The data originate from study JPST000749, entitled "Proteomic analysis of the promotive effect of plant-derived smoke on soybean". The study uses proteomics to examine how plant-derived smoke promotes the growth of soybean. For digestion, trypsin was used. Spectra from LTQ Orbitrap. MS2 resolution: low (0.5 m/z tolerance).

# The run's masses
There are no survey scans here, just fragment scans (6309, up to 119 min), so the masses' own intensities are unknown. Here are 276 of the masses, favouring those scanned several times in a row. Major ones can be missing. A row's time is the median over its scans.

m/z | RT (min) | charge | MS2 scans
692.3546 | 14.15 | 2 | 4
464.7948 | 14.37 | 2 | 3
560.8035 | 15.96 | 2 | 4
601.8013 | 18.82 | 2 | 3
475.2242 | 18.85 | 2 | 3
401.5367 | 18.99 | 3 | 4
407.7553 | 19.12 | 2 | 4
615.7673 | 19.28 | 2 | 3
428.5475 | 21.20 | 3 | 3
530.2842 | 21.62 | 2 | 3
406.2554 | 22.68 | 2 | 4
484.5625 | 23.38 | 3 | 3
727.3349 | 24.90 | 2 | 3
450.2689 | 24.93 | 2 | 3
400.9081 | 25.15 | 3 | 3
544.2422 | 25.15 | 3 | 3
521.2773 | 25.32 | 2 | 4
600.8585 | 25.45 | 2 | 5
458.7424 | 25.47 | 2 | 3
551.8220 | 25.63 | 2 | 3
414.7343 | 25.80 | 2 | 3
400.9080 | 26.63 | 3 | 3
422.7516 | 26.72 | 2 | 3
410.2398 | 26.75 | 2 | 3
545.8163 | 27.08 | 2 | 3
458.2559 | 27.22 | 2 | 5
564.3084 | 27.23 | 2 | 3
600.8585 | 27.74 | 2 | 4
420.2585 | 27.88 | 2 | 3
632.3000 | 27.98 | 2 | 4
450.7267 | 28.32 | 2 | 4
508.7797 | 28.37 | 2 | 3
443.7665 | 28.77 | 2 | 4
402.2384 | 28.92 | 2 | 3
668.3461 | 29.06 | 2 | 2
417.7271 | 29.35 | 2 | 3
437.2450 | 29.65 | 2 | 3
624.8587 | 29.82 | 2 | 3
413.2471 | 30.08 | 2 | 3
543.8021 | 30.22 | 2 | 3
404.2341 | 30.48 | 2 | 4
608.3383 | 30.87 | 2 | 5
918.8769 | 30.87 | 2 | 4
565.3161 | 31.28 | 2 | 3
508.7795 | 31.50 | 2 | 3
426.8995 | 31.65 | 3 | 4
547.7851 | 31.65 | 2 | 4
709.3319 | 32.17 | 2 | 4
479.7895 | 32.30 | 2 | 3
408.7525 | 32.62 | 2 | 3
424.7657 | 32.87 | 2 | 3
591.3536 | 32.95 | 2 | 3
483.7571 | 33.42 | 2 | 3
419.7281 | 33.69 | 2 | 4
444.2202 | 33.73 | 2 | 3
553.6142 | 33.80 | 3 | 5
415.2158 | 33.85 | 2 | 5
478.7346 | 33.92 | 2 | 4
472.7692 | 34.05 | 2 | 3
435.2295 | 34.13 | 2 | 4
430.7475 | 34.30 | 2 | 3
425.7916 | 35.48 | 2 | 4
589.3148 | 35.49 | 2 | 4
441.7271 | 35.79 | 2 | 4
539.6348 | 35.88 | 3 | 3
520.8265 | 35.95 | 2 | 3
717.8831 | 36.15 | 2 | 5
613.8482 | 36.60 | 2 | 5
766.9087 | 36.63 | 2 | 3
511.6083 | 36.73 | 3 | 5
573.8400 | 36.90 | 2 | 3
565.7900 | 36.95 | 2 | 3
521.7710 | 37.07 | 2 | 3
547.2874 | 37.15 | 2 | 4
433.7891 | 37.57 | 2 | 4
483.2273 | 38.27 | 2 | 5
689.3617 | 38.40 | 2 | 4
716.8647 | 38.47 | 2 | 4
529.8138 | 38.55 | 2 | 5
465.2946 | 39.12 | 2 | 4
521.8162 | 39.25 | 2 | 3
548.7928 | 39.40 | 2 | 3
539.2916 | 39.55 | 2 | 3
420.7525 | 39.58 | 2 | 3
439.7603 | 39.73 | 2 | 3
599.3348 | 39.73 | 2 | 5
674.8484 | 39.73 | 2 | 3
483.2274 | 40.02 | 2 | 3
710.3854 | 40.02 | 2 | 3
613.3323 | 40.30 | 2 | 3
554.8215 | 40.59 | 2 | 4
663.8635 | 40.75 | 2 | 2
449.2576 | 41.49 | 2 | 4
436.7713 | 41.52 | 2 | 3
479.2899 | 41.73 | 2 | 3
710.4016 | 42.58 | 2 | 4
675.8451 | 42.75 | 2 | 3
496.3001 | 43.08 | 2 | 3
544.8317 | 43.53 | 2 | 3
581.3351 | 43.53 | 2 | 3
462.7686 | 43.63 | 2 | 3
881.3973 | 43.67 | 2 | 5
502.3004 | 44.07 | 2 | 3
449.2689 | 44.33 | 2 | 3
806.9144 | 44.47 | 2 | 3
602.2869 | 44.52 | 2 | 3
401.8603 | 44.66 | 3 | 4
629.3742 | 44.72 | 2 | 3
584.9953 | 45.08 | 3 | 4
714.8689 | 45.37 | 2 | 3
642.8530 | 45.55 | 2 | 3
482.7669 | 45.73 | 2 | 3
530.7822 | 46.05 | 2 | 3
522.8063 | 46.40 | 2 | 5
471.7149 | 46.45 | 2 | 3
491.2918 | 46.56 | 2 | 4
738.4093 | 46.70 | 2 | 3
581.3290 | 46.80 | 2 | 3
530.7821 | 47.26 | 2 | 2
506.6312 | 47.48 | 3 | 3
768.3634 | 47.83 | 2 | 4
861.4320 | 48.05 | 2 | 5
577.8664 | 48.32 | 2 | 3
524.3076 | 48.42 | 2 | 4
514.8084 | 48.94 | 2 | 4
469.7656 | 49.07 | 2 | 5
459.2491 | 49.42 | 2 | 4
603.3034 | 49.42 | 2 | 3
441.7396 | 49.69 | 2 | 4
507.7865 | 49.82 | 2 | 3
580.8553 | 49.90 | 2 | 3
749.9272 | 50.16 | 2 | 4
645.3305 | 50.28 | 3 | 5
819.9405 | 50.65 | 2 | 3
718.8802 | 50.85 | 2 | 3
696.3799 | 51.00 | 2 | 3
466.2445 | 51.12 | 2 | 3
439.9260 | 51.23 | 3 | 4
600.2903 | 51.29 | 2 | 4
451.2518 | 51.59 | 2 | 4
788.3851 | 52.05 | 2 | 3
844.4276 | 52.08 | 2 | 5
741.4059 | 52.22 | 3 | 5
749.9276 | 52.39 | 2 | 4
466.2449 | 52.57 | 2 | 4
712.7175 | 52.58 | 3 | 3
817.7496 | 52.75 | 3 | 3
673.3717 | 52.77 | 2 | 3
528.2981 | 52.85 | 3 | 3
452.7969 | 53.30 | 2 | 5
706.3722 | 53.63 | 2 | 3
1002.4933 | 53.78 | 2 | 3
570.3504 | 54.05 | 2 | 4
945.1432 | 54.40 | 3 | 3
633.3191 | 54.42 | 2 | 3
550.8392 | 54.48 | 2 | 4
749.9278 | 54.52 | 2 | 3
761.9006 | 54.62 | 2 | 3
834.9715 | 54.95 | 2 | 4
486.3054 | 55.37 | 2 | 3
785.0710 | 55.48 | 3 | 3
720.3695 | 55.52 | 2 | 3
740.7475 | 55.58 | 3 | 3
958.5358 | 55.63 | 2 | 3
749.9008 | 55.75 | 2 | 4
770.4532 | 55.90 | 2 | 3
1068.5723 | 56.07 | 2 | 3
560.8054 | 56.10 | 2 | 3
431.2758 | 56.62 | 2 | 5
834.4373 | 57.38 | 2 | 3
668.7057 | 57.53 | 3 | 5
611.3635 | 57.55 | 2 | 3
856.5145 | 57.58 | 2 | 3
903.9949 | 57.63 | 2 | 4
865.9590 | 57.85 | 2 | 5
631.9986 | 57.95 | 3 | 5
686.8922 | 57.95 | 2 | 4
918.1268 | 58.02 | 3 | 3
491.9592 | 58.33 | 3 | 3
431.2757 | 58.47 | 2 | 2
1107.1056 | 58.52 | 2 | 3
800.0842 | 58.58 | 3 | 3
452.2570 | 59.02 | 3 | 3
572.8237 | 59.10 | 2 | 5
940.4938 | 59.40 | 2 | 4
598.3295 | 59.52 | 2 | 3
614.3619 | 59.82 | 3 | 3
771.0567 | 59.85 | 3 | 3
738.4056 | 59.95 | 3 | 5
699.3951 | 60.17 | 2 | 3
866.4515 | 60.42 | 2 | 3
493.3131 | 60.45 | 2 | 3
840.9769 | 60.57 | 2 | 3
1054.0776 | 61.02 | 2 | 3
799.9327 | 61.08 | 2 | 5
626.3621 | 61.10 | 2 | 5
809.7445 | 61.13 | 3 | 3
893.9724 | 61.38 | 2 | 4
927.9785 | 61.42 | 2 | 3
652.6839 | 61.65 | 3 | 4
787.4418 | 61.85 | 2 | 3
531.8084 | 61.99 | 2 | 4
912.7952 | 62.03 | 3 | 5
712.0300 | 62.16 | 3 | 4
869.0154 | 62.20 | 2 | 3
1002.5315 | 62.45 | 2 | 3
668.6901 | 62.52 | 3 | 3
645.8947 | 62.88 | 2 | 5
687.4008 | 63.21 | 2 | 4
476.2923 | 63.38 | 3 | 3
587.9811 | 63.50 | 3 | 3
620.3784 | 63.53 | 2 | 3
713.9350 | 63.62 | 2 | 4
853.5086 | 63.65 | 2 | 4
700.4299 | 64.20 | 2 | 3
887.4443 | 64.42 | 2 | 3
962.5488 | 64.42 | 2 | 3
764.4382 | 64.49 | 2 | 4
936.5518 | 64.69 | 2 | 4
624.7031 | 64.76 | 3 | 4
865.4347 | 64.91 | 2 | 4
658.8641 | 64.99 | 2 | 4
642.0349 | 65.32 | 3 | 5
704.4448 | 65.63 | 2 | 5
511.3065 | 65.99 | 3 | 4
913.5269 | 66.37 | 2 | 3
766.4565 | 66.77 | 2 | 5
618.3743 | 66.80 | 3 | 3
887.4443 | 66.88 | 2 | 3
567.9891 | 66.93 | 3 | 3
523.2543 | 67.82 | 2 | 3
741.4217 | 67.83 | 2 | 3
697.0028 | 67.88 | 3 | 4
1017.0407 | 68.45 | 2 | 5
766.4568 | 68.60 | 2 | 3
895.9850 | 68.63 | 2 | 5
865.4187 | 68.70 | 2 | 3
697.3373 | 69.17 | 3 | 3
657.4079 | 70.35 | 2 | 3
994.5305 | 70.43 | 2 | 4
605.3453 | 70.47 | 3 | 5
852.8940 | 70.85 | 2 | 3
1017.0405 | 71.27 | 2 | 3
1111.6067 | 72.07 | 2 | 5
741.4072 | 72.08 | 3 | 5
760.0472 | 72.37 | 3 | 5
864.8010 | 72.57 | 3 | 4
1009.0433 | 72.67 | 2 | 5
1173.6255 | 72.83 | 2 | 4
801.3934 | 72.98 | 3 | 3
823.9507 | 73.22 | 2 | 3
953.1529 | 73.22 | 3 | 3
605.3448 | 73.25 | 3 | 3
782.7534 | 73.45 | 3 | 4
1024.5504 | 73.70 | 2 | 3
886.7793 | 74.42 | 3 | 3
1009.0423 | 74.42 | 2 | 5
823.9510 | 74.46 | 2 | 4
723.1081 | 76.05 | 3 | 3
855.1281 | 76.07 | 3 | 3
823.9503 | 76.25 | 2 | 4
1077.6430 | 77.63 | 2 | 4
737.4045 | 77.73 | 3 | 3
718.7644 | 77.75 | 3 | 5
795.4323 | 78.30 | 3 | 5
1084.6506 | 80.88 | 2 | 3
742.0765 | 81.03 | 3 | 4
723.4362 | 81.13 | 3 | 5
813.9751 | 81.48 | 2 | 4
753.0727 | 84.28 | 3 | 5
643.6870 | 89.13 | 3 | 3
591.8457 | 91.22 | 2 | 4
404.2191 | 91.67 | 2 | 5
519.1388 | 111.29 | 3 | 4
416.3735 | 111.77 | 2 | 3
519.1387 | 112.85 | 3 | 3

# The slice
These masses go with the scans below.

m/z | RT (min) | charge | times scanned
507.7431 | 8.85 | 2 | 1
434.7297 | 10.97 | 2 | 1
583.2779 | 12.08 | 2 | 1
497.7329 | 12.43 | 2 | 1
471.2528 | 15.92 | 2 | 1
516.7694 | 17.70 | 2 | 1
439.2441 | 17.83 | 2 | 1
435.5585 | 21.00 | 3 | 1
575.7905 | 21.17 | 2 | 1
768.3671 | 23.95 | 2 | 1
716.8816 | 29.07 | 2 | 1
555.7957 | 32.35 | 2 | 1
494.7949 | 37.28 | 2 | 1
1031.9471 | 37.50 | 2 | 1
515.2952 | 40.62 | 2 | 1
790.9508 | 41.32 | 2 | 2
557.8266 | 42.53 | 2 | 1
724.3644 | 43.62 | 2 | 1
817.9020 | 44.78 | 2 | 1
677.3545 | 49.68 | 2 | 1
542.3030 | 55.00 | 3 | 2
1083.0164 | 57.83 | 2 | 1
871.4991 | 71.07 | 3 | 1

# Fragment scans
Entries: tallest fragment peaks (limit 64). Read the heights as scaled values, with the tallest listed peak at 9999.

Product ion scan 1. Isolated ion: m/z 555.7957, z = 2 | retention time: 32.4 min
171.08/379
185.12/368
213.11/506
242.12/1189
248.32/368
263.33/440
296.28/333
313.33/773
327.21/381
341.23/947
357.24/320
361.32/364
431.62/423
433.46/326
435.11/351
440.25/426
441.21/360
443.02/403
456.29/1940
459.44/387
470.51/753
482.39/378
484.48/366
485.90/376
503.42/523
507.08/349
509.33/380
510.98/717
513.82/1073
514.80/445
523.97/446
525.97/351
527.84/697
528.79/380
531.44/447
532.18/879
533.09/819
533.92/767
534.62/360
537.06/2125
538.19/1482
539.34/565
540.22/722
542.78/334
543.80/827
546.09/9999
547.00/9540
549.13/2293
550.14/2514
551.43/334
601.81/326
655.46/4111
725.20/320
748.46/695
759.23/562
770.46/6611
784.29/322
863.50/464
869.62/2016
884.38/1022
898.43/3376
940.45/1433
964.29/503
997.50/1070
Peptide: LGAVDPYFTK
Certainty: 99%
Identified fragments: 770.46: y6+ | 655.46: y5+ | 869.62: y7+ | 456.29: b5+ | 940.45: y8+ | 242.12: b3+ | 997.50: y9+ | 341.23: b4+ | 313.33: a4+ | 540.22: y4-H2O+ | 863.50: b8+ | 171.08: b2+ | 248.32: y2+

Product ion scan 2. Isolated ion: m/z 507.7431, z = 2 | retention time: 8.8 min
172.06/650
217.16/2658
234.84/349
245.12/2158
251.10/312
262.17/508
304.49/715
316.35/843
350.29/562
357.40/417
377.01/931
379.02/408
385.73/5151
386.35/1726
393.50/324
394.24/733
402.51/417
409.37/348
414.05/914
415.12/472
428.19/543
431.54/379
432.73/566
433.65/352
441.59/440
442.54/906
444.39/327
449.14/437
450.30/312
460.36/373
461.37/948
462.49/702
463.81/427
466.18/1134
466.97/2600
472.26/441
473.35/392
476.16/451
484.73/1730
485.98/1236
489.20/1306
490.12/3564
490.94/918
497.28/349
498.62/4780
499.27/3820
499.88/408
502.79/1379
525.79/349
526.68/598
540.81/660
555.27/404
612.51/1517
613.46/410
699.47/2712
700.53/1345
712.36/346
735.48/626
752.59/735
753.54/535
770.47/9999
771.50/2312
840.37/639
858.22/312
Peptide: MIASGNHER
Certainty: 99%
Identified fragments: 770.47: y7+ | 385.73: y7++ | 498.62: p-H2O++ | 699.47: y6+ | 217.16: a2+ | 771.50: y7+ isotope | 245.12: b2+ | 612.51: y5+ | 700.53: y6+ isotope | 377.01: y7-H2O++ | 442.54: y8++ | 316.35: b3+ | 350.29: y6++ | 613.46: y5+ isotope | 460.36: b5+

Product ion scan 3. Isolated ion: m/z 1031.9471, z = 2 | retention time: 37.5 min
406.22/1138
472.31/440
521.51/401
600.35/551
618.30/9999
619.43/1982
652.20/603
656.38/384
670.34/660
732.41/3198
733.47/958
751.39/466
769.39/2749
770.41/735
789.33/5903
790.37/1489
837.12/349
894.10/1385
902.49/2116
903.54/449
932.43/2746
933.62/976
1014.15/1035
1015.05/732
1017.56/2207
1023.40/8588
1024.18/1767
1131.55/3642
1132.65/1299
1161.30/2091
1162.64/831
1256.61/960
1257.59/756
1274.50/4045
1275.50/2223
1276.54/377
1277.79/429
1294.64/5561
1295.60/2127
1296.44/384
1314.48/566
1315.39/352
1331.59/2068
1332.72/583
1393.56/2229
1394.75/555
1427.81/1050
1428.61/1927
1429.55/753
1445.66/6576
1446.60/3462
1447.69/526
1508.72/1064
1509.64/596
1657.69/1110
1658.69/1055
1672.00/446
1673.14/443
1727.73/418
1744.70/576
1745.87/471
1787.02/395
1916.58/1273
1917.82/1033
Peptide: IYDYDVYNDLGNPDSGDK
Certainty: 99%
Identified fragments: 618.30: y6+ | 1023.40: p-H2O++ | 1445.66: b12+ | 789.33: y8+ | 1294.64: y12+ | 1274.50: b10+ | 1131.55: y11+ | 1446.60: b12+ isotope | 732.41: y7+ | 769.39: b6+ | 932.43: b7+ | 1393.56: y13+ | 1275.50: b10+ isotope | 1017.56: y10+ | 1295.60: y12+ isotope | 902.49: y9+ | 1331.59: b11+ | 619.43: y6+ isotope | 1428.61: b12-NH3+ | 790.37: y8+ isotope | 894.10: y16++ | 1132.65: y11+ isotope | 406.22: y4+ | 1657.69: b14+ | 1508.72: y14+ | 1658.69: b14+ isotope | 933.62: b7+ isotope | 1256.61: b10-H2O+ | 733.47: y7+ isotope | 1429.55: b12-NH3+ isotope | 770.41: b6+ isotope | 670.34: b5+ | 652.20: b5-H2O+ | 1509.64: y14+ isotope | 1332.72: b11+ isotope | 1744.70: b15+ | 1314.48: b11-NH3+ | 1394.75: y13+ isotope | 600.35: y6-H2O+ | 1745.87: b15+ isotope | 751.39: b6-H2O+ | 903.54: y9+ isotope | 1727.73: b15-NH3+ | 1315.39: b11-NH3+ isotope

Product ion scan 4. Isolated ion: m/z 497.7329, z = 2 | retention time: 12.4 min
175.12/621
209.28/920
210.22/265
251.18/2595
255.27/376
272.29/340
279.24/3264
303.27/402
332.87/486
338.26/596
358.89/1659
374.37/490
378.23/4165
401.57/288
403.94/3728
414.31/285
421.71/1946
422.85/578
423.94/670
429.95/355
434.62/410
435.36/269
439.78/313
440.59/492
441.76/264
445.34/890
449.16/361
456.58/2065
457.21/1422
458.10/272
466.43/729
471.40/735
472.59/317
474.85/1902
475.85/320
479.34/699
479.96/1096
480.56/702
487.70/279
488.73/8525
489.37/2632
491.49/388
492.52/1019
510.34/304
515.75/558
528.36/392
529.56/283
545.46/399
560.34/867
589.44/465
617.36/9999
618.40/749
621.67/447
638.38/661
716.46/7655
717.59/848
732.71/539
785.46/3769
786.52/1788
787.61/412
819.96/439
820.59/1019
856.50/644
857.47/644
Peptide: DYVGDAAQR
Certainty: 99%
Identified fragments: 617.36: y6+ | 488.73: p-H2O++ | 716.46: y7+ | 378.23: b3+ | 279.24: b2+ | 251.18: a2+ | 358.89: y7++ | 445.34: y4+ | 560.34: y5+ | 717.59: y7+ isotope | 618.40: y6+ isotope | 175.12: y1+ | 374.37: y3+ | 303.27: y2+ | 435.36: b4+

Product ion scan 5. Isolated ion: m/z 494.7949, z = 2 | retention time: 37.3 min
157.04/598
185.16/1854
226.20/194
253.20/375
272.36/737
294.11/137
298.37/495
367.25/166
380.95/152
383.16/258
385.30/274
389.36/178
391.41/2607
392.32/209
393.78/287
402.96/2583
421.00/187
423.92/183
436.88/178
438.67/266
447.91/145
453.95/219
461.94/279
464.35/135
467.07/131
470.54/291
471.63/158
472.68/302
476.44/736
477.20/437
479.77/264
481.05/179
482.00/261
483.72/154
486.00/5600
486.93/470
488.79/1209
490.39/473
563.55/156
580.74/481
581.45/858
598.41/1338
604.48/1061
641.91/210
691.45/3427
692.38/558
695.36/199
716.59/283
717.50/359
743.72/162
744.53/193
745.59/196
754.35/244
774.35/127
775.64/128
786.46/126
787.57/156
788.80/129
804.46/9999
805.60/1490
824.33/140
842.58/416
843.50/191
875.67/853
Peptide: LALSNVPFK
Certainty: 99%
Identified fragments: 804.46: y7+ | 486.00: p-H2O++ | 691.45: y6+ | 391.41: y3+ | 402.96: y7++ | 185.16: b2+ | 805.60: y7+ isotope | 598.41: b6+ | 604.48: y5+ | 581.45: b6-NH3+ | 875.67: y8+ | 692.38: y6+ isotope | 298.37: b3+ | 490.39: y4+ | 842.58: b8+ | 385.30: b4+ | 392.32: y3+ isotope | 843.50: b8+ isotope

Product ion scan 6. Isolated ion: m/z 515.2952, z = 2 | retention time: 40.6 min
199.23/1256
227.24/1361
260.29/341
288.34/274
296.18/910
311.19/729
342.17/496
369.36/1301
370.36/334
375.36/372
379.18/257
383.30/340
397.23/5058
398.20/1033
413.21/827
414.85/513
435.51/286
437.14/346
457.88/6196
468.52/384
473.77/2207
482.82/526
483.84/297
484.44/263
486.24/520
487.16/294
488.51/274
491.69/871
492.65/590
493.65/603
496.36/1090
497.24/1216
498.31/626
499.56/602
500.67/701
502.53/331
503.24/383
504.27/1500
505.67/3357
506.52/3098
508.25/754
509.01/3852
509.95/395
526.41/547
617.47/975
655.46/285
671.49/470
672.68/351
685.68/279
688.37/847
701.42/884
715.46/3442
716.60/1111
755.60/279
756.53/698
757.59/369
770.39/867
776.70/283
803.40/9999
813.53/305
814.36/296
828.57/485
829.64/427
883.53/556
Peptide: LLDAIEDLK
Certainty: 75%
Could also be: ILDAIEDLK (20%)
Mass alone cannot separate the I and L versions.
Identified fragments under the best match: 803.40: y7+ | 504.27: y4+ | 227.24: b2+ | 199.23: a2+ | 617.47: y5+ | 770.39: b7+ | 688.37: y6+ | 413.21: b4+ | 508.25: b5-H2O+ | 883.53: b8+ | 526.41: b5+ | 486.24: y4-H2O+ | 342.17: b3+ | 375.36: y3+ | 260.29: y2+ | 655.46: b6+

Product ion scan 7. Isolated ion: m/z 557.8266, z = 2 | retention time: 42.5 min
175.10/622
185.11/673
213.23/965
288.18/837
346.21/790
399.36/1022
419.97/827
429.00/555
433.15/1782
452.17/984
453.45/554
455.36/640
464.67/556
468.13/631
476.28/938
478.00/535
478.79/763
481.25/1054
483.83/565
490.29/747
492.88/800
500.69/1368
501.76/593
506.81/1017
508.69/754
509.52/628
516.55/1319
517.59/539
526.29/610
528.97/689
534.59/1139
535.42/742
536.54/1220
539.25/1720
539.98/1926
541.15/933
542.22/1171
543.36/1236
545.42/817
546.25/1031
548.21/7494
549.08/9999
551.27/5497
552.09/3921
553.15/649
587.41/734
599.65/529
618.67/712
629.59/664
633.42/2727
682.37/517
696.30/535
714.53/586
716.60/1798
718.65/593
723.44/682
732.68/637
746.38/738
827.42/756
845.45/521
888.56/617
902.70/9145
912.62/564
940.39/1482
Peptide: VLGESLDLIR
Certainty: 99%
Identified fragments: 549.08: p-H2O++ | 902.70: y8+ | 716.60: y6+ | 516.55: y4+ | 399.36: b4+ | 452.17: y8++ | 213.23: b2+ | 288.18: y2+ | 629.59: y5+ | 175.10: y1+ | 714.53: b7+ | 517.59: y4+ isotope | 599.65: b6+

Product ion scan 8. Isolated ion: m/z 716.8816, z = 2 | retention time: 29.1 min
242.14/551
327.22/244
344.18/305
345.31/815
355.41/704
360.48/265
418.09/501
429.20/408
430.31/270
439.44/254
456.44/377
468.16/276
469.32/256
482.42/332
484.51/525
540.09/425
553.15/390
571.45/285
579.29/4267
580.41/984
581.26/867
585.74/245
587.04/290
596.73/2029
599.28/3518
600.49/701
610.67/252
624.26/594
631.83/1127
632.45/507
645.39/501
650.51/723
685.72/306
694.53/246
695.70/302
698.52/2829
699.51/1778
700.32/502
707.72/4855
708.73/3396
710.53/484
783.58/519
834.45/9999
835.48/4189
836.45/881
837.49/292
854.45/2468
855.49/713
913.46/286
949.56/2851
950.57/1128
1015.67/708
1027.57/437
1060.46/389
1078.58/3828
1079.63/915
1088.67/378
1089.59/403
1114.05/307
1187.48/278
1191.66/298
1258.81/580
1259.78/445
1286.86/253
Peptide: GLAIEDPSAPHGLR
Certainty: 99%
Identified fragments: 834.45: y8+ | 707.72: p-H2O++ | 579.29: y5+ | 835.48: y8+ isotope | 1078.58: y10+ | 599.28: b6+ | 949.56: y9+ | 854.45: b9+ | 596.73: y11++ | 950.57: y9+ isotope | 631.83: y12++ | 580.41: y5+ isotope | 1079.63: y10+ isotope | 345.31: y3+ | 650.51: y6+ | 855.49: b9+ isotope | 355.41: b4+ | 1258.81: b13+ | 242.14: b3+ | 484.51: b5+ | 783.58: b8+ | 1259.78: b13+ isotope | 1088.67: b11+ | 456.44: a5+ | 482.42: y4+ | 1191.66: y11+ | 571.45: a6+

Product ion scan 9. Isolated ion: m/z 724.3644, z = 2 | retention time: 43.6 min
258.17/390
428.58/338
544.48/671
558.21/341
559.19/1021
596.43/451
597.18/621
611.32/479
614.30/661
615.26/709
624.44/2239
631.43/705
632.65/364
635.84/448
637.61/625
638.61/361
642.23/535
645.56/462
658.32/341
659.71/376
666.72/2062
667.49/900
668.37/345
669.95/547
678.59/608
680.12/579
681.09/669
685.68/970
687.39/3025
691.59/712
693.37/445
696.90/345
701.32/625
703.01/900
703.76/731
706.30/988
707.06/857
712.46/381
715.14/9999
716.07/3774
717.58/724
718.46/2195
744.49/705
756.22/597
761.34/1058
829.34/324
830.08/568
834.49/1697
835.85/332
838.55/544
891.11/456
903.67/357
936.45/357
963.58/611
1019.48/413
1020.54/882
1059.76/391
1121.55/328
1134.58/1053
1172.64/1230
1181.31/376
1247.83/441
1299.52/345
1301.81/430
Peptide: SIINGEFPAGWEK
Certainty: 99%
Identified fragments: 715.14: p-H2O++ | 687.39: y6+ | 624.44: y11++ | 834.49: y7+ | 1172.64: b11+ | 761.34: b7+ | 1134.58: y10+ | 1020.54: y9+ | 744.49: b7-NH3+ | 681.09: y12++ | 614.30: b6+ | 963.58: y8+ | 596.43: b6-H2O+ | 1301.81: b12+ | 258.17: y2-H2O+

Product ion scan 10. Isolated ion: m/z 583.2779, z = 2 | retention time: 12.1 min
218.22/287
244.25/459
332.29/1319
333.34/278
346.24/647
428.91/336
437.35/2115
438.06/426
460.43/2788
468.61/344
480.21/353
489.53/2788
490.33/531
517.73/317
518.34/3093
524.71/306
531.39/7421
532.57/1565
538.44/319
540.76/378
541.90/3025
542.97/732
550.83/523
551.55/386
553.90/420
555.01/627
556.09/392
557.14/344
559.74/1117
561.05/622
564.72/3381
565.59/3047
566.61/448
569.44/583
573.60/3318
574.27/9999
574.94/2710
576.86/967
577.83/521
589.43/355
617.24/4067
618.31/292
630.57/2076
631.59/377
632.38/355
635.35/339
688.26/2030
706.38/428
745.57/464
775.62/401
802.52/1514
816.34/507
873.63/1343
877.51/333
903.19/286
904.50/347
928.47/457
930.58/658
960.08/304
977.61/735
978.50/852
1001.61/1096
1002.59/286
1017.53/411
Peptide: EYAGDVAQNAK
Certainty: 99%
Identified fragments: 574.27: p-H2O++ | 531.39: y5+ | 518.34: b5-H2O+ | 460.43: y4+ | 437.35: y9++ | 630.57: y6+ | 532.57: y5+ isotope | 802.52: y8+ | 873.63: y9+ | 332.29: y3+ | 1001.61: b10-H2O+ | 930.58: b9-H2O+ | 346.24: b3-H2O+ | 745.57: y7+ | 706.38: b7+ | 631.59: y6+ isotope | 635.35: b6+ | 218.22: y2+

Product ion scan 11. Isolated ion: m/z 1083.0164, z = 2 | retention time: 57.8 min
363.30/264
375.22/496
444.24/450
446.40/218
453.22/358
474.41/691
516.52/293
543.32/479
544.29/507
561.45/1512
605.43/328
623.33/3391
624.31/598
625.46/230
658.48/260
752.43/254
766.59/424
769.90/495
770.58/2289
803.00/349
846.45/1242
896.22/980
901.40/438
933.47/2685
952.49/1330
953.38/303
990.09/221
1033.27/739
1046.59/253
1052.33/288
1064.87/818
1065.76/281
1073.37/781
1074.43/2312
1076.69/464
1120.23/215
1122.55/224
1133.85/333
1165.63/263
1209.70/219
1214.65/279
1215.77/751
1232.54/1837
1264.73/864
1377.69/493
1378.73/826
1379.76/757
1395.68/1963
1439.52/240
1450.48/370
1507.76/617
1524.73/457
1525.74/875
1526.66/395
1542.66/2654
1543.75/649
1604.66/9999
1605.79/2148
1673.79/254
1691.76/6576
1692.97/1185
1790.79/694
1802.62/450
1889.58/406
Peptide: FNIVSPGADMSIYFPYSEK
Certainty: 99%
Identified fragments: 1604.66: y14+ | 1691.76: y15+ | 623.33: y5+ | 933.47: y7+ | 1542.66: b14+ | 770.58: y6+ | 1605.79: y14+ isotope | 1395.68: b13+ | 1232.54: b12+ | 561.45: b5+ | 952.49: y17++ | 846.45: y15++ | 896.22: y16++ | 1525.74: b14-NH3+ | 1264.73: y10+ | 1378.73: b13-NH3+ | 1215.77: b12-NH3+ | 1790.79: y16+ | 474.41: b4+ | 1543.75: b14+ isotope | 1507.76: y13+ | 624.31: y5+ isotope | 544.29: b5-NH3+ | 375.22: b3+ | 1377.69: b13-H2O+ | 543.32: b5-H2O+ | 1524.73: b14-H2O+ | 901.40: b9+ | 1526.66: b14-NH3+ isotope | 803.00: y14++ | 605.43: y5-H2O+ | 1214.65: b12-H2O+ | 363.30: y3+ | 658.48: b6+ | 1673.79: y15-H2O+ | 752.43: y6-H2O+ | 1046.59: y8+ | 446.40: a4+

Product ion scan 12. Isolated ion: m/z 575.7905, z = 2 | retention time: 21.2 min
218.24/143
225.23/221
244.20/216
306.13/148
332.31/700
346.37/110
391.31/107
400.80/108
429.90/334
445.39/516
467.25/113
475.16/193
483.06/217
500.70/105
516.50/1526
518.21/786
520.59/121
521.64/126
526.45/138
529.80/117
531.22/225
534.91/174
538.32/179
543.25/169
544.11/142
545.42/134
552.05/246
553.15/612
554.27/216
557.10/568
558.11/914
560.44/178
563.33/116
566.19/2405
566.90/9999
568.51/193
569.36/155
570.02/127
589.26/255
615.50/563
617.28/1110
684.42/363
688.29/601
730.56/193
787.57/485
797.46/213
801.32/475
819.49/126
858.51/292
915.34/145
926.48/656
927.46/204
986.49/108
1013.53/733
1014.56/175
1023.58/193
Peptide: EYAGDVALNAK
Certainty: 99%
Identified fragments: 566.90: p-H2O++ | 516.50: y5+ | 617.28: b6-H2O+ | 518.21: b5-H2O+ | 332.31: y3+ | 615.50: y6+ | 445.39: y4+ | 787.57: y8+ | 429.90: y9++ | 858.51: y9+

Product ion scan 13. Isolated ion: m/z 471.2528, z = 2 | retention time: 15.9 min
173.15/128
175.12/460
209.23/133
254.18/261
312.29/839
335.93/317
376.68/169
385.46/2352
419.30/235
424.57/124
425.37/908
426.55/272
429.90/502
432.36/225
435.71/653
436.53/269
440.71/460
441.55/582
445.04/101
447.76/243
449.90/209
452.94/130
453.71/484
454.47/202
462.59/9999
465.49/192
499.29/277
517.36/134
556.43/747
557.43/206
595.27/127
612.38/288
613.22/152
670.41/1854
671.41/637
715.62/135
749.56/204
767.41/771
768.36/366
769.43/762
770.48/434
Peptide: ATVNMLHR
Certainty: 99%
Identified fragments: 462.59: p-H2O++ | 385.46: y6++ | 670.41: y5+ | 425.37: y3+ | 312.29: y2+ | 767.41: b7+ | 769.43: y6+ | 556.43: y4+ | 671.41: y5+ isotope | 175.12: y1+ | 770.48: y6+ isotope | 768.36: b7+ isotope | 335.93: y5++ | 612.38: b6-H2O+ | 499.29: b5-H2O+ | 426.55: y3+ isotope | 254.18: b3-H2O+ | 557.43: y4+ isotope | 749.56: b7-H2O+

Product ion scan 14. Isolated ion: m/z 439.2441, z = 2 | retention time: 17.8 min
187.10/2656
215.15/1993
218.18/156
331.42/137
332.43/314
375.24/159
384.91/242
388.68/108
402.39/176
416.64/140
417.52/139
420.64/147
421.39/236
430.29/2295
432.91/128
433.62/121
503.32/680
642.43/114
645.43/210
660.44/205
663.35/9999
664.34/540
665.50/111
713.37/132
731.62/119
Peptide: TLC[Carbamidomethyl]TAIAK
Certainty: 99%
Identified fragments: 663.35: y6+ | 187.10: a2+ | 430.29: p-H2O++ | 215.15: b2+ | 503.32: y5+ | 664.34: y6+ isotope | 332.43: y6++ | 645.43: y6-H2O+ | 660.44: b6+

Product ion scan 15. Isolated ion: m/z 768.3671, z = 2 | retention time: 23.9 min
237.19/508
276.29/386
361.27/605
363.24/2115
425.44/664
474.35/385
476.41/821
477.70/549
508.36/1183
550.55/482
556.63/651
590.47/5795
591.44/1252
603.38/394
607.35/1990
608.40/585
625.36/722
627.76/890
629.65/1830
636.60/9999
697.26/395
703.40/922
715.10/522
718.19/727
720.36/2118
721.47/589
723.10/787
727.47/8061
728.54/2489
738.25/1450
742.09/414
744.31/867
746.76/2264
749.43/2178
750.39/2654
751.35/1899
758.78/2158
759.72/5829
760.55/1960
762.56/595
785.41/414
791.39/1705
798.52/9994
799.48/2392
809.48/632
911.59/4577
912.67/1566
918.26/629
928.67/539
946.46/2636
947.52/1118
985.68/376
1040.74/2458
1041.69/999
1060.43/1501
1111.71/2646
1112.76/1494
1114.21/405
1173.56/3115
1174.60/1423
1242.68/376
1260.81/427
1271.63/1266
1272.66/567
Peptide: TYC[Carbamidomethyl]AEIAHNISTR
Certainty: 99%
Identified fragments: 636.60: y11++ | 798.52: y7+ | 727.47: y6+ | 759.72: p-H2O++ | 590.47: y5+ | 911.59: y8+ | 1173.56: b10+ | 1111.71: y10+ | 946.46: b8+ | 728.54: y6+ isotope | 1040.74: y9+ | 799.48: y7+ isotope | 720.36: b6-H2O+ | 363.24: y3+ | 607.35: b5-H2O+ | 791.39: b7-H2O+ | 912.67: y8+ isotope | 1060.43: b9+ | 1112.76: y10+ isotope | 738.25: b6+ | 1174.60: b10+ isotope | 1271.63: y11+ | 591.44: y5+ isotope | 947.52: b8+ isotope | 1041.69: y9+ isotope | 476.41: y4+ | 625.36: b5+ | 809.48: b7+ | 721.47: b6-H2O+ isotope | 608.40: b5-H2O+ isotope | 1272.66: y11+ isotope | 237.19: a2+ | 1260.81: b11+ | 276.29: y2+ | 1242.68: b11-H2O+

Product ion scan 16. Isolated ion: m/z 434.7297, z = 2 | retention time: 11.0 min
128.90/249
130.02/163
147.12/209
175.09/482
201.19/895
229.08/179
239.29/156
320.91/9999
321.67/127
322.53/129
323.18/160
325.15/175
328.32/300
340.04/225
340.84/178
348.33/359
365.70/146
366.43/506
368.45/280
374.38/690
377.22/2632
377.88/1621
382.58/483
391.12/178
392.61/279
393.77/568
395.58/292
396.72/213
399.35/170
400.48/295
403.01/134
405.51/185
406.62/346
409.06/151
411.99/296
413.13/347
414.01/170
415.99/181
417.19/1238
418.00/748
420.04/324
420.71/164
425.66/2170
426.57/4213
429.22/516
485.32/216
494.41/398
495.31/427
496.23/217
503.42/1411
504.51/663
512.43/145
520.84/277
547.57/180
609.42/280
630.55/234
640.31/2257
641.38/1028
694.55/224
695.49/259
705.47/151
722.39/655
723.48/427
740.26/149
Peptide: DLHEGGIK
Certainty: 99%
Identified fragments: 320.91: y6++ | 377.22: y7++ | 640.31: y6+ | 425.66: p-H2O++ | 503.42: y5+ | 641.38: y6+ isotope | 201.19: a2+ | 374.38: y4+ | 722.39: b7+ | 366.43: b3+ | 495.31: b4+ | 348.33: b3-H2O+ | 609.42: b6+ | 485.32: y5-H2O+ | 147.12: y1+

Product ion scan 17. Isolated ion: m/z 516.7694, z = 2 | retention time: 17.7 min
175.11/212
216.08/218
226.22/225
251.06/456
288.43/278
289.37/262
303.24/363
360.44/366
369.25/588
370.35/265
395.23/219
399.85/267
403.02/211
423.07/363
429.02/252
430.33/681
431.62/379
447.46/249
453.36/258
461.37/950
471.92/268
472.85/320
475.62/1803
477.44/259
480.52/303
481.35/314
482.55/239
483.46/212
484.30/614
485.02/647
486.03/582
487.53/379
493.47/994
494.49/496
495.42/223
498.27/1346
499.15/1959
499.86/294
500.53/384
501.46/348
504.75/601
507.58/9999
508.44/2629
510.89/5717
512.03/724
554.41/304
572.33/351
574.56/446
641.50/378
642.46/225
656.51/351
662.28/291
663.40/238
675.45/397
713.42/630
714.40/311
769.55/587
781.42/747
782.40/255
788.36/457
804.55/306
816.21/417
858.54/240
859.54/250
Peptide: LDETLTANR
Certainty: 99%
Identified fragments: 507.58: p-H2O++ | 461.37: y4+ | 574.56: y5+ | 675.45: y6+ | 360.44: y3+ | 572.33: b5+ | 804.55: y7+ | 554.41: b5-H2O+ | 858.54: b8+ | 175.11: y1+

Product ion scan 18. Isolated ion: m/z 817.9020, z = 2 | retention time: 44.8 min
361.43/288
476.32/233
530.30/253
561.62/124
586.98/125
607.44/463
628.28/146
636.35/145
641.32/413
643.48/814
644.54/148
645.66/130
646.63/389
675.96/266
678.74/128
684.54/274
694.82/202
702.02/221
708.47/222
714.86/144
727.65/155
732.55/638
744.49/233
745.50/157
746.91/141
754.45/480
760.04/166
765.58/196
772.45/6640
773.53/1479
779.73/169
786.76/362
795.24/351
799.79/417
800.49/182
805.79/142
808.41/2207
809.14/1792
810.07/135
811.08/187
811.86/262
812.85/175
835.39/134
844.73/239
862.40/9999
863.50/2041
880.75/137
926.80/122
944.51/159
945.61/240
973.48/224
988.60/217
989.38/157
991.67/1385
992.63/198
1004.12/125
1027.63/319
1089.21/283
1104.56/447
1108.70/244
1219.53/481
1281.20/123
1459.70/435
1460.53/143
Peptide: none found

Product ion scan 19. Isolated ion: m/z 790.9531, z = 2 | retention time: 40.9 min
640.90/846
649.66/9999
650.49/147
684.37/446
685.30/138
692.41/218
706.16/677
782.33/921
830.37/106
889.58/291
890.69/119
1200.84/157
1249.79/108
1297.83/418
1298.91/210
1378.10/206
Peptide: GLLPPTITSQQLQGK
Certainty: 90%
Identified fragments: 649.66: y12++ | 782.33: p-H2O++ | 706.16: y13++ | 684.37: y6-NH3+ | 1297.83: y12+ | 889.58: y8+ | 692.41: b7+ | 1298.91: y12+ isotope | 1378.10: b13+ | 685.30: y6-NH3+ isotope | 890.69: y8+ isotope | 1249.79: b12+

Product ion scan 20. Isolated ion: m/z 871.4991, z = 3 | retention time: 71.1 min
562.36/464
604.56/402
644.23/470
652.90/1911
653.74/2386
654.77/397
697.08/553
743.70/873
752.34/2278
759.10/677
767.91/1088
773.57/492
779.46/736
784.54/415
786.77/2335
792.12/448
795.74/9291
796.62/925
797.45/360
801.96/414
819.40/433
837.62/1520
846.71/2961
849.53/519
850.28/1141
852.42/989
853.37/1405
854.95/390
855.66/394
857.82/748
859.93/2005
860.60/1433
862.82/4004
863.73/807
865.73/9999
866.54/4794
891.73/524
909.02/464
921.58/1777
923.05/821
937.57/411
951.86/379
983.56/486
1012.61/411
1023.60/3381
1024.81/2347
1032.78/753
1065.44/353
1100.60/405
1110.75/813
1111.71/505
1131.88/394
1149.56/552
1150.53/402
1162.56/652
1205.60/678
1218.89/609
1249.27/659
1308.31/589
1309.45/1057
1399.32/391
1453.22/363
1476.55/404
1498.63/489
Peptide: FVNDLHALISPTPQGTPLPLALLGK
Certainty: 99%
Identified fragments: 865.73: p-H2O+++ | 795.74: y16++ | 1023.60: b9+ | 846.71: b16++ | 752.34: y15++ | 652.90: y13++ | 921.58: y9+ | 837.62: b16-H2O++ | 767.91: b14++ | 852.42: y17++ | 1110.75: b10+ | 779.46: b7-H2O+ | 1111.71: b10+ isotope | 1012.61: y20++

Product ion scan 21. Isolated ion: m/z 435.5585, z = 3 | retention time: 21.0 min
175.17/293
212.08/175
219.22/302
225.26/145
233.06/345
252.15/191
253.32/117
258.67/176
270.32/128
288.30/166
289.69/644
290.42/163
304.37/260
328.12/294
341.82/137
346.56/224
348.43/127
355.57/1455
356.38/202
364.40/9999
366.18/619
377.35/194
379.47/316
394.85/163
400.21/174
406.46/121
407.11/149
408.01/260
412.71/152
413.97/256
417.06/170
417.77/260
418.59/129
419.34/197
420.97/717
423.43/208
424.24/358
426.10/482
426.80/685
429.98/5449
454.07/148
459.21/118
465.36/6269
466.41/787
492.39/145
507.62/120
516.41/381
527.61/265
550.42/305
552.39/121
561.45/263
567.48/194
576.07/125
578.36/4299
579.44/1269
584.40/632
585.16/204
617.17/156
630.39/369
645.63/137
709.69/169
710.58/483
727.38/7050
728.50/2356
Peptide: HNNVIPNGHFR
Certainty: 99%
Identified fragments: 364.40: y6++ | 727.38: y6+ | 465.36: b4+ | 429.98: p-H2O+++ | 578.36: b5+ | 728.50: y6+ isotope | 355.57: y6-H2O++ or y6-NH3++ | 579.44: b5+ isotope | 466.41: b4+ isotope | 420.97: y7++ | 289.69: b5++ | 584.40: y10++ | 366.18: b3+ | 516.41: y4+ | 630.39: y5+ | 175.17: y1+

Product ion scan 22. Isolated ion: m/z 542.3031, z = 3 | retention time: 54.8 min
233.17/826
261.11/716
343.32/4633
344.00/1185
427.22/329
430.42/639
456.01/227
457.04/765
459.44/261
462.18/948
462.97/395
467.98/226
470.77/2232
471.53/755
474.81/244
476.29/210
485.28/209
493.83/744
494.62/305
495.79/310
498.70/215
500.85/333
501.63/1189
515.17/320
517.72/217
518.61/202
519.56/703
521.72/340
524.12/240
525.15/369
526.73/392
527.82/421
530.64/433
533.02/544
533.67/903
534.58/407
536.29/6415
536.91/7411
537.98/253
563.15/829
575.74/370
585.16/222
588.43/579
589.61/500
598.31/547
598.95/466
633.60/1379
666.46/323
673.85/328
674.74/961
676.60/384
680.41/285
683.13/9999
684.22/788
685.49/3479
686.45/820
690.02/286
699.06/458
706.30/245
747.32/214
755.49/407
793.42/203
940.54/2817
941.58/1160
Peptide: LFPHLFGQPSAALAR
Certainty: 99%
Identified fragments: 683.13: y13++ | 536.29: p-H2O+++ | 343.32: y7++ | 685.49: y7+ | 940.54: b8+ | 470.77: b8++ | 501.63: y5+ | 941.58: b8+ isotope | 462.18: b8-H2O++ or b8-NH3++ | 563.15: b10++ | 233.17: a2+ | 686.45: y7+ isotope | 261.11: b2+ | 430.42: y4+ | 588.43: y6+ | 755.49: b6+

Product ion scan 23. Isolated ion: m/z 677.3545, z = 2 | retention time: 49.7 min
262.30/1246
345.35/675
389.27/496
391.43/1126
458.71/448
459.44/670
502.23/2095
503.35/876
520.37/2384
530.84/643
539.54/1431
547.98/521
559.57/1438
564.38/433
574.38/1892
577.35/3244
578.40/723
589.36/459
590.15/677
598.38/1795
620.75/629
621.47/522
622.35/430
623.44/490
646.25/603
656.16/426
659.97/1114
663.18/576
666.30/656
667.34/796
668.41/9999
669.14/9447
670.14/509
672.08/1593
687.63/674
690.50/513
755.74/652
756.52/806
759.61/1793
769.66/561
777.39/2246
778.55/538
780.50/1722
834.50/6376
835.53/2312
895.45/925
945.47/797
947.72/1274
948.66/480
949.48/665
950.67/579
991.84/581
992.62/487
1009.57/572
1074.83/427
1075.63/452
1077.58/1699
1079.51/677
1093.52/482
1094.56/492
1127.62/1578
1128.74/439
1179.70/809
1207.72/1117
Peptide: YIQDFIDALQK
Certainty: 99%
Identified fragments: 668.41: p-H2O++ | 834.50: y7+ | 520.37: b4+ | 835.53: y7+ isotope | 502.23: b4-H2O+ | 574.38: y5+ | 780.50: b6+ | 1077.58: y9+ | 539.54: y9++ | 1207.72: b10+ | 895.45: b7+ | 1179.70: a10+ | 667.34: b5+ | 1079.51: b9+ | 459.44: y4+

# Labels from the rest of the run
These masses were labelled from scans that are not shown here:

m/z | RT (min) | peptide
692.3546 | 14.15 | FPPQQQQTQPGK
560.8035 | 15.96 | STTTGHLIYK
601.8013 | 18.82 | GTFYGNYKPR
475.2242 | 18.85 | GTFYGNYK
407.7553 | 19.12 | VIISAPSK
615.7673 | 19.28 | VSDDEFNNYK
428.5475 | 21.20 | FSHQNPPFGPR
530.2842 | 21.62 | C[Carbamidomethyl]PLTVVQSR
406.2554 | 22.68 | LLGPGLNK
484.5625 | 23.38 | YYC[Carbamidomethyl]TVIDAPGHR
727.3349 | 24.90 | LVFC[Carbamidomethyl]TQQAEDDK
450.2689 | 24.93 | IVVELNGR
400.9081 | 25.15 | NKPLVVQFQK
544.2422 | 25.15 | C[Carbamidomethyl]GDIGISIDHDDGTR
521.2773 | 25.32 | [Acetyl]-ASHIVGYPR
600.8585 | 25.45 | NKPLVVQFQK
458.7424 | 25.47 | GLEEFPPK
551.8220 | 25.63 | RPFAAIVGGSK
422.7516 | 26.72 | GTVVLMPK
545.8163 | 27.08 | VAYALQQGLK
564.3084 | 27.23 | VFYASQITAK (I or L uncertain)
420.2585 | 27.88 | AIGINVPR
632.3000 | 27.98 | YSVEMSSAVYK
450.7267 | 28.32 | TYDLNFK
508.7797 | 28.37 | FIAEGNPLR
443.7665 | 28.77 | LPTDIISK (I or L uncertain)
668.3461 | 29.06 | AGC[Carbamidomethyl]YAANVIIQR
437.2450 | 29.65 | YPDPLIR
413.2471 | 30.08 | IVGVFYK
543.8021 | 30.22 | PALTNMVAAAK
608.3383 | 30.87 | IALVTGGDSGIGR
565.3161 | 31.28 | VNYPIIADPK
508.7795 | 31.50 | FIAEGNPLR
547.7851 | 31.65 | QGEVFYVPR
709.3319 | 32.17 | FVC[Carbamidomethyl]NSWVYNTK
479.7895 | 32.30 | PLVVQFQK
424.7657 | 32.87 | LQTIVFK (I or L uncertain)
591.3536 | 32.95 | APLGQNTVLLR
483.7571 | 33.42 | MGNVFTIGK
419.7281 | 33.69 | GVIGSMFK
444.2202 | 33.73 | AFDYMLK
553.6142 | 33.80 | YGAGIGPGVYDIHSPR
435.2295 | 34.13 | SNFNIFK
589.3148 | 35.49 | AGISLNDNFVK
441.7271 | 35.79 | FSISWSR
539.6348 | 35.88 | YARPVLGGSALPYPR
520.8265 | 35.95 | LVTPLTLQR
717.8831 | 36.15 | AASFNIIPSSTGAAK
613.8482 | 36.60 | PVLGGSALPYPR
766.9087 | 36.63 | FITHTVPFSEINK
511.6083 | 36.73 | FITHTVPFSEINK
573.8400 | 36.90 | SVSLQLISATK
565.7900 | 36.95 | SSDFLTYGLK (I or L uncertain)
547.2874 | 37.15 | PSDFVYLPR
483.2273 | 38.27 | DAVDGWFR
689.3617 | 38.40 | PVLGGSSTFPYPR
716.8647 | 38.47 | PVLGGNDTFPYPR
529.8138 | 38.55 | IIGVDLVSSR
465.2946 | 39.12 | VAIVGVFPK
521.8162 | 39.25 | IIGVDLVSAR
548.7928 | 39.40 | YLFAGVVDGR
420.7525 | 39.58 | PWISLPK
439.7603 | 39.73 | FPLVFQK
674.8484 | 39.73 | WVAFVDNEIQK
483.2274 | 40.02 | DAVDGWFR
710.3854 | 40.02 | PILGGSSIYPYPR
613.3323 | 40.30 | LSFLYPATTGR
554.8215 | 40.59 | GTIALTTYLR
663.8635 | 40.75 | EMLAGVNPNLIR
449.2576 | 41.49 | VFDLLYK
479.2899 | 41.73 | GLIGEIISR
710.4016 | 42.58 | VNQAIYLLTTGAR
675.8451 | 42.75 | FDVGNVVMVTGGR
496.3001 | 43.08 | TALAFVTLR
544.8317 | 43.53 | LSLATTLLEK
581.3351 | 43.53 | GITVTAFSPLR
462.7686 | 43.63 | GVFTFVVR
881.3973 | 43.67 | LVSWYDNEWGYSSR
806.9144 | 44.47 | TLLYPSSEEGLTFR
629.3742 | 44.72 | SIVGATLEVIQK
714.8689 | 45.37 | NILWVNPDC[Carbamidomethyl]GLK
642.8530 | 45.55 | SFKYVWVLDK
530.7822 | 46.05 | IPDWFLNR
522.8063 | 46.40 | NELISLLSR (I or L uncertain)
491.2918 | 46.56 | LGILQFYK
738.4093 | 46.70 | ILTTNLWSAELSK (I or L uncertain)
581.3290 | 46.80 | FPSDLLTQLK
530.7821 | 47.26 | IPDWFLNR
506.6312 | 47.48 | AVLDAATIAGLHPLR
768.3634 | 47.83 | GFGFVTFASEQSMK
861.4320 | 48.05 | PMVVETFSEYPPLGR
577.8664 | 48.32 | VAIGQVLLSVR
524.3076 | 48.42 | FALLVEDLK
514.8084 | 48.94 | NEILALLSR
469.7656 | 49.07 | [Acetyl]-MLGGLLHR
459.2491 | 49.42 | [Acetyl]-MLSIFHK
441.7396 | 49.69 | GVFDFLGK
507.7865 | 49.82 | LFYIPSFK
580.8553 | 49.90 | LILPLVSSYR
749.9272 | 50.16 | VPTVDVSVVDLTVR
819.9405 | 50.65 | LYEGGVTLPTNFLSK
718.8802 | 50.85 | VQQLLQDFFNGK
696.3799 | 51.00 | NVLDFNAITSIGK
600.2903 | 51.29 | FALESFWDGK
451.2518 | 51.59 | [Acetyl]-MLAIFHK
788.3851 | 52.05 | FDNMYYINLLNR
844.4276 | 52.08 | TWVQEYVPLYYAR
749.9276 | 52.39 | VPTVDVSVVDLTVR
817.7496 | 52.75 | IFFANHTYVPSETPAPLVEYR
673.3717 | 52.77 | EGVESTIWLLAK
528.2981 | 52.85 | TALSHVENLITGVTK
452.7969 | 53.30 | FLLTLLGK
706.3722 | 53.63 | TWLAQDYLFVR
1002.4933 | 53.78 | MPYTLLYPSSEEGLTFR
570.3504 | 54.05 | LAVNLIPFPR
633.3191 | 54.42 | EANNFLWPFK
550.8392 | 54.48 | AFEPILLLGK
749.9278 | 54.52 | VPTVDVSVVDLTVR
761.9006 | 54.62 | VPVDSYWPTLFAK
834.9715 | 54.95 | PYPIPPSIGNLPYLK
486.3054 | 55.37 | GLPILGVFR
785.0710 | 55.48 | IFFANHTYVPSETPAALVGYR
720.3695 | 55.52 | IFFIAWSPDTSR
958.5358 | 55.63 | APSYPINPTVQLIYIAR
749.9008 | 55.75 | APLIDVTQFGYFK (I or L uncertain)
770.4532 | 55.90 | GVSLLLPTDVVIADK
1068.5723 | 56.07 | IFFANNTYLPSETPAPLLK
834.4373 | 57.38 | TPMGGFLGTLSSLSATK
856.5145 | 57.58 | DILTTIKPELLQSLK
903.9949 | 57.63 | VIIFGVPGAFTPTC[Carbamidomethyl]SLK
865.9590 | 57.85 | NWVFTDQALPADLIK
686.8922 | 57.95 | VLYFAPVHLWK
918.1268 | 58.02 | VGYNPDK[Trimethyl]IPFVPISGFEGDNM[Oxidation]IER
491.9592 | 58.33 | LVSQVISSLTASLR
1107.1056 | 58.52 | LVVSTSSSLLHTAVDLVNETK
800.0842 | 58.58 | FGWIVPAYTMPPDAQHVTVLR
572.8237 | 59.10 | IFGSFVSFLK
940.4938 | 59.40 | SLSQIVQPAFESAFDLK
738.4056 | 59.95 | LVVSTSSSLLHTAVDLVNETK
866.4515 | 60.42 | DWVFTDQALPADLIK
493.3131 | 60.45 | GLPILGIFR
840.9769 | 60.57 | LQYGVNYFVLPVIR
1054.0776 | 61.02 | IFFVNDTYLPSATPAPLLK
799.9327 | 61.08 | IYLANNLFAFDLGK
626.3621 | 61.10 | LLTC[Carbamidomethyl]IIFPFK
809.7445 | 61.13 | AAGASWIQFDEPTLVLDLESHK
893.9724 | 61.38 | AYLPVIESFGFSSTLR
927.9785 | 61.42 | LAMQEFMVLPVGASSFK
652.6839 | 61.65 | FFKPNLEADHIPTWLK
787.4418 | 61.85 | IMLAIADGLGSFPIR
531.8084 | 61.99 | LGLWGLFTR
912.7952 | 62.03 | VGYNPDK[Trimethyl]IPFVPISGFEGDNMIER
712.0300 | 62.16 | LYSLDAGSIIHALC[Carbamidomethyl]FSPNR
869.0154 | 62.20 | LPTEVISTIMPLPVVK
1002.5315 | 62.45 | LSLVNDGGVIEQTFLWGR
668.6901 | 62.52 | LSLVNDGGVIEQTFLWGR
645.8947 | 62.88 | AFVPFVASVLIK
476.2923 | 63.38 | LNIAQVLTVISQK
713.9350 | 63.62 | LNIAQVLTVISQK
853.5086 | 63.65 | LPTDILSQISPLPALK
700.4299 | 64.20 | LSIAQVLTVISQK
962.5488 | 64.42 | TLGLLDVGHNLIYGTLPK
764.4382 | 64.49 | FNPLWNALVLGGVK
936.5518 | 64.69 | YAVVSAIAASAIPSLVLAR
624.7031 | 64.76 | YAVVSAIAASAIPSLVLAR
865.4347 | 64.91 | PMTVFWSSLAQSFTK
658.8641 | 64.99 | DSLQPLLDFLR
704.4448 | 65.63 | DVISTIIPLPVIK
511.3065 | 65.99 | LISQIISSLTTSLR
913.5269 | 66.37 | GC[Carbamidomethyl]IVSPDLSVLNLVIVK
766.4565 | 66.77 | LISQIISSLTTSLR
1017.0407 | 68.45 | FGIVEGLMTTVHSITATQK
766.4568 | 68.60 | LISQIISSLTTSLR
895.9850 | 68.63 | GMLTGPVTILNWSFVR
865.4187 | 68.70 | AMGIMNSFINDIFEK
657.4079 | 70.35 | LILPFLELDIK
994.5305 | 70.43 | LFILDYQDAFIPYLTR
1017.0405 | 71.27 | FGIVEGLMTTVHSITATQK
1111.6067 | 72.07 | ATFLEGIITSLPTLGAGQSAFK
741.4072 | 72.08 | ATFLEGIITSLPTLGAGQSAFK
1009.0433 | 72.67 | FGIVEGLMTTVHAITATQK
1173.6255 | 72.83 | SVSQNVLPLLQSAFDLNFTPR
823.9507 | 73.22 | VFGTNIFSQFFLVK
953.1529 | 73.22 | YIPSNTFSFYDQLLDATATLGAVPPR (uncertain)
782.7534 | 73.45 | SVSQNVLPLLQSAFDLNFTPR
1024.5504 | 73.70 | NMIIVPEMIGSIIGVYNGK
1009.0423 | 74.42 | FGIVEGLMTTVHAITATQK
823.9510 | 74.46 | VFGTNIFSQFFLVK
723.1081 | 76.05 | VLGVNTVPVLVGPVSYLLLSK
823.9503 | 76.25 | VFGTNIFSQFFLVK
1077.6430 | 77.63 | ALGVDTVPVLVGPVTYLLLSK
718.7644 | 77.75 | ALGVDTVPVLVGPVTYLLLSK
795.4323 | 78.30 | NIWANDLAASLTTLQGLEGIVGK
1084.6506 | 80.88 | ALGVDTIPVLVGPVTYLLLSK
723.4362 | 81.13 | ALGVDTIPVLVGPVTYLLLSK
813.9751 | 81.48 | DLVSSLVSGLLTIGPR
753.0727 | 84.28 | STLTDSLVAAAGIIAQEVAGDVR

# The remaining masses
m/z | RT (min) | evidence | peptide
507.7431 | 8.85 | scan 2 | MIASGNHER
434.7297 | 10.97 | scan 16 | DLHEGGIK
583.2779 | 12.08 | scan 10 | EYAGDVAQNAK
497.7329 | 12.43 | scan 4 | DYVGDAAQR
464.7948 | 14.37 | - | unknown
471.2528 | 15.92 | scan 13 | ATVNMLHR
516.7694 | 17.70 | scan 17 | LDETLTANR
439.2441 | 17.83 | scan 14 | TLC[Carbamidomethyl]TAIAK
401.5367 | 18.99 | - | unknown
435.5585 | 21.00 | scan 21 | HNNVIPNGHFR
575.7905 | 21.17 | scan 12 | EYAGDVALNAK
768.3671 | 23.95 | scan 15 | TYC[Carbamidomethyl]AEIAHNISTR
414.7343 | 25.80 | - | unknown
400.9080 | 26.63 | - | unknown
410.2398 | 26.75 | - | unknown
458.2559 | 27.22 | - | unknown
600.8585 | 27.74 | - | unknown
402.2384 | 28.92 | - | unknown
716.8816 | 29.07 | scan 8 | GLAIEDPSAPHGLR
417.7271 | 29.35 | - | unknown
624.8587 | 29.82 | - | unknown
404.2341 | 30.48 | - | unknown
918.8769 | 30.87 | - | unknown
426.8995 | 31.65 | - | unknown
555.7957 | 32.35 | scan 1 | LGAVDPYFTK
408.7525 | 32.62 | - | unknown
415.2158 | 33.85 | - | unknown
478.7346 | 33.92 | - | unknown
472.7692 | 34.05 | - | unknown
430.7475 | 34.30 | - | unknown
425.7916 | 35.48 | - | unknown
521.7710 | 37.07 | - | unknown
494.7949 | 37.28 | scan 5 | LALSNVPFK
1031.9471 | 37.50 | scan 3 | IYDYDVYNDLGNPDSGDK
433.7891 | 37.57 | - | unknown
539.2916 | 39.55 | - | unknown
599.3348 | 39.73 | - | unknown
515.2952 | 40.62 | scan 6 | LLDAIEDLK (I or L uncertain)
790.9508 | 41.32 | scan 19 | GLLPPTITSQQLQGK
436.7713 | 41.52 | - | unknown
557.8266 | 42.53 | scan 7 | VLGESLDLIR
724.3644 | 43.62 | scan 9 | SIINGEFPAGWEK
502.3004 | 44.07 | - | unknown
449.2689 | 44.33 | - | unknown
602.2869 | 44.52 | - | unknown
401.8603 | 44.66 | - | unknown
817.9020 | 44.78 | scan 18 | unknown
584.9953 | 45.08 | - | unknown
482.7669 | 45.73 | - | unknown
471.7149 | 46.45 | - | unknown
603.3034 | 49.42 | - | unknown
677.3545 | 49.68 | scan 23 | YIQDFIDALQK
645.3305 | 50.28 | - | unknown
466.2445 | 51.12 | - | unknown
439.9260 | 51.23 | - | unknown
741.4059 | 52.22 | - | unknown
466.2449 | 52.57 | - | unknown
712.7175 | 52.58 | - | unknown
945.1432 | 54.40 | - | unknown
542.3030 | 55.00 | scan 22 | LFPHLFGQPSAALAR
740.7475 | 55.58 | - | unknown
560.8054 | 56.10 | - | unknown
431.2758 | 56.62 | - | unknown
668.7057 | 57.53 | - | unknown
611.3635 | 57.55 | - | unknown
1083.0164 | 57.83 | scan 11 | FNIVSPGADMSIYFPYSEK
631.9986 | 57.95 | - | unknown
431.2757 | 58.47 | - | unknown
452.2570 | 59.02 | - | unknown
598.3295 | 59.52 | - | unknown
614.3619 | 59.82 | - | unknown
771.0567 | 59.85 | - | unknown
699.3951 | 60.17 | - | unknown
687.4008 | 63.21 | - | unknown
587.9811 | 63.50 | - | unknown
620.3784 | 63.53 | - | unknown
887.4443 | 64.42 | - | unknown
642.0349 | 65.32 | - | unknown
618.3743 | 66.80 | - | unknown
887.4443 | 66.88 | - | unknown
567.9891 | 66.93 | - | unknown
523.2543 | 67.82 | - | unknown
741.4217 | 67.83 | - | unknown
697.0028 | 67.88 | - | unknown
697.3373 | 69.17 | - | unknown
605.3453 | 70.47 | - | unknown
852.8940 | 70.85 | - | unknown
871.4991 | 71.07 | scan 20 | FVNDLHALISPTPQGTPLPLALLGK
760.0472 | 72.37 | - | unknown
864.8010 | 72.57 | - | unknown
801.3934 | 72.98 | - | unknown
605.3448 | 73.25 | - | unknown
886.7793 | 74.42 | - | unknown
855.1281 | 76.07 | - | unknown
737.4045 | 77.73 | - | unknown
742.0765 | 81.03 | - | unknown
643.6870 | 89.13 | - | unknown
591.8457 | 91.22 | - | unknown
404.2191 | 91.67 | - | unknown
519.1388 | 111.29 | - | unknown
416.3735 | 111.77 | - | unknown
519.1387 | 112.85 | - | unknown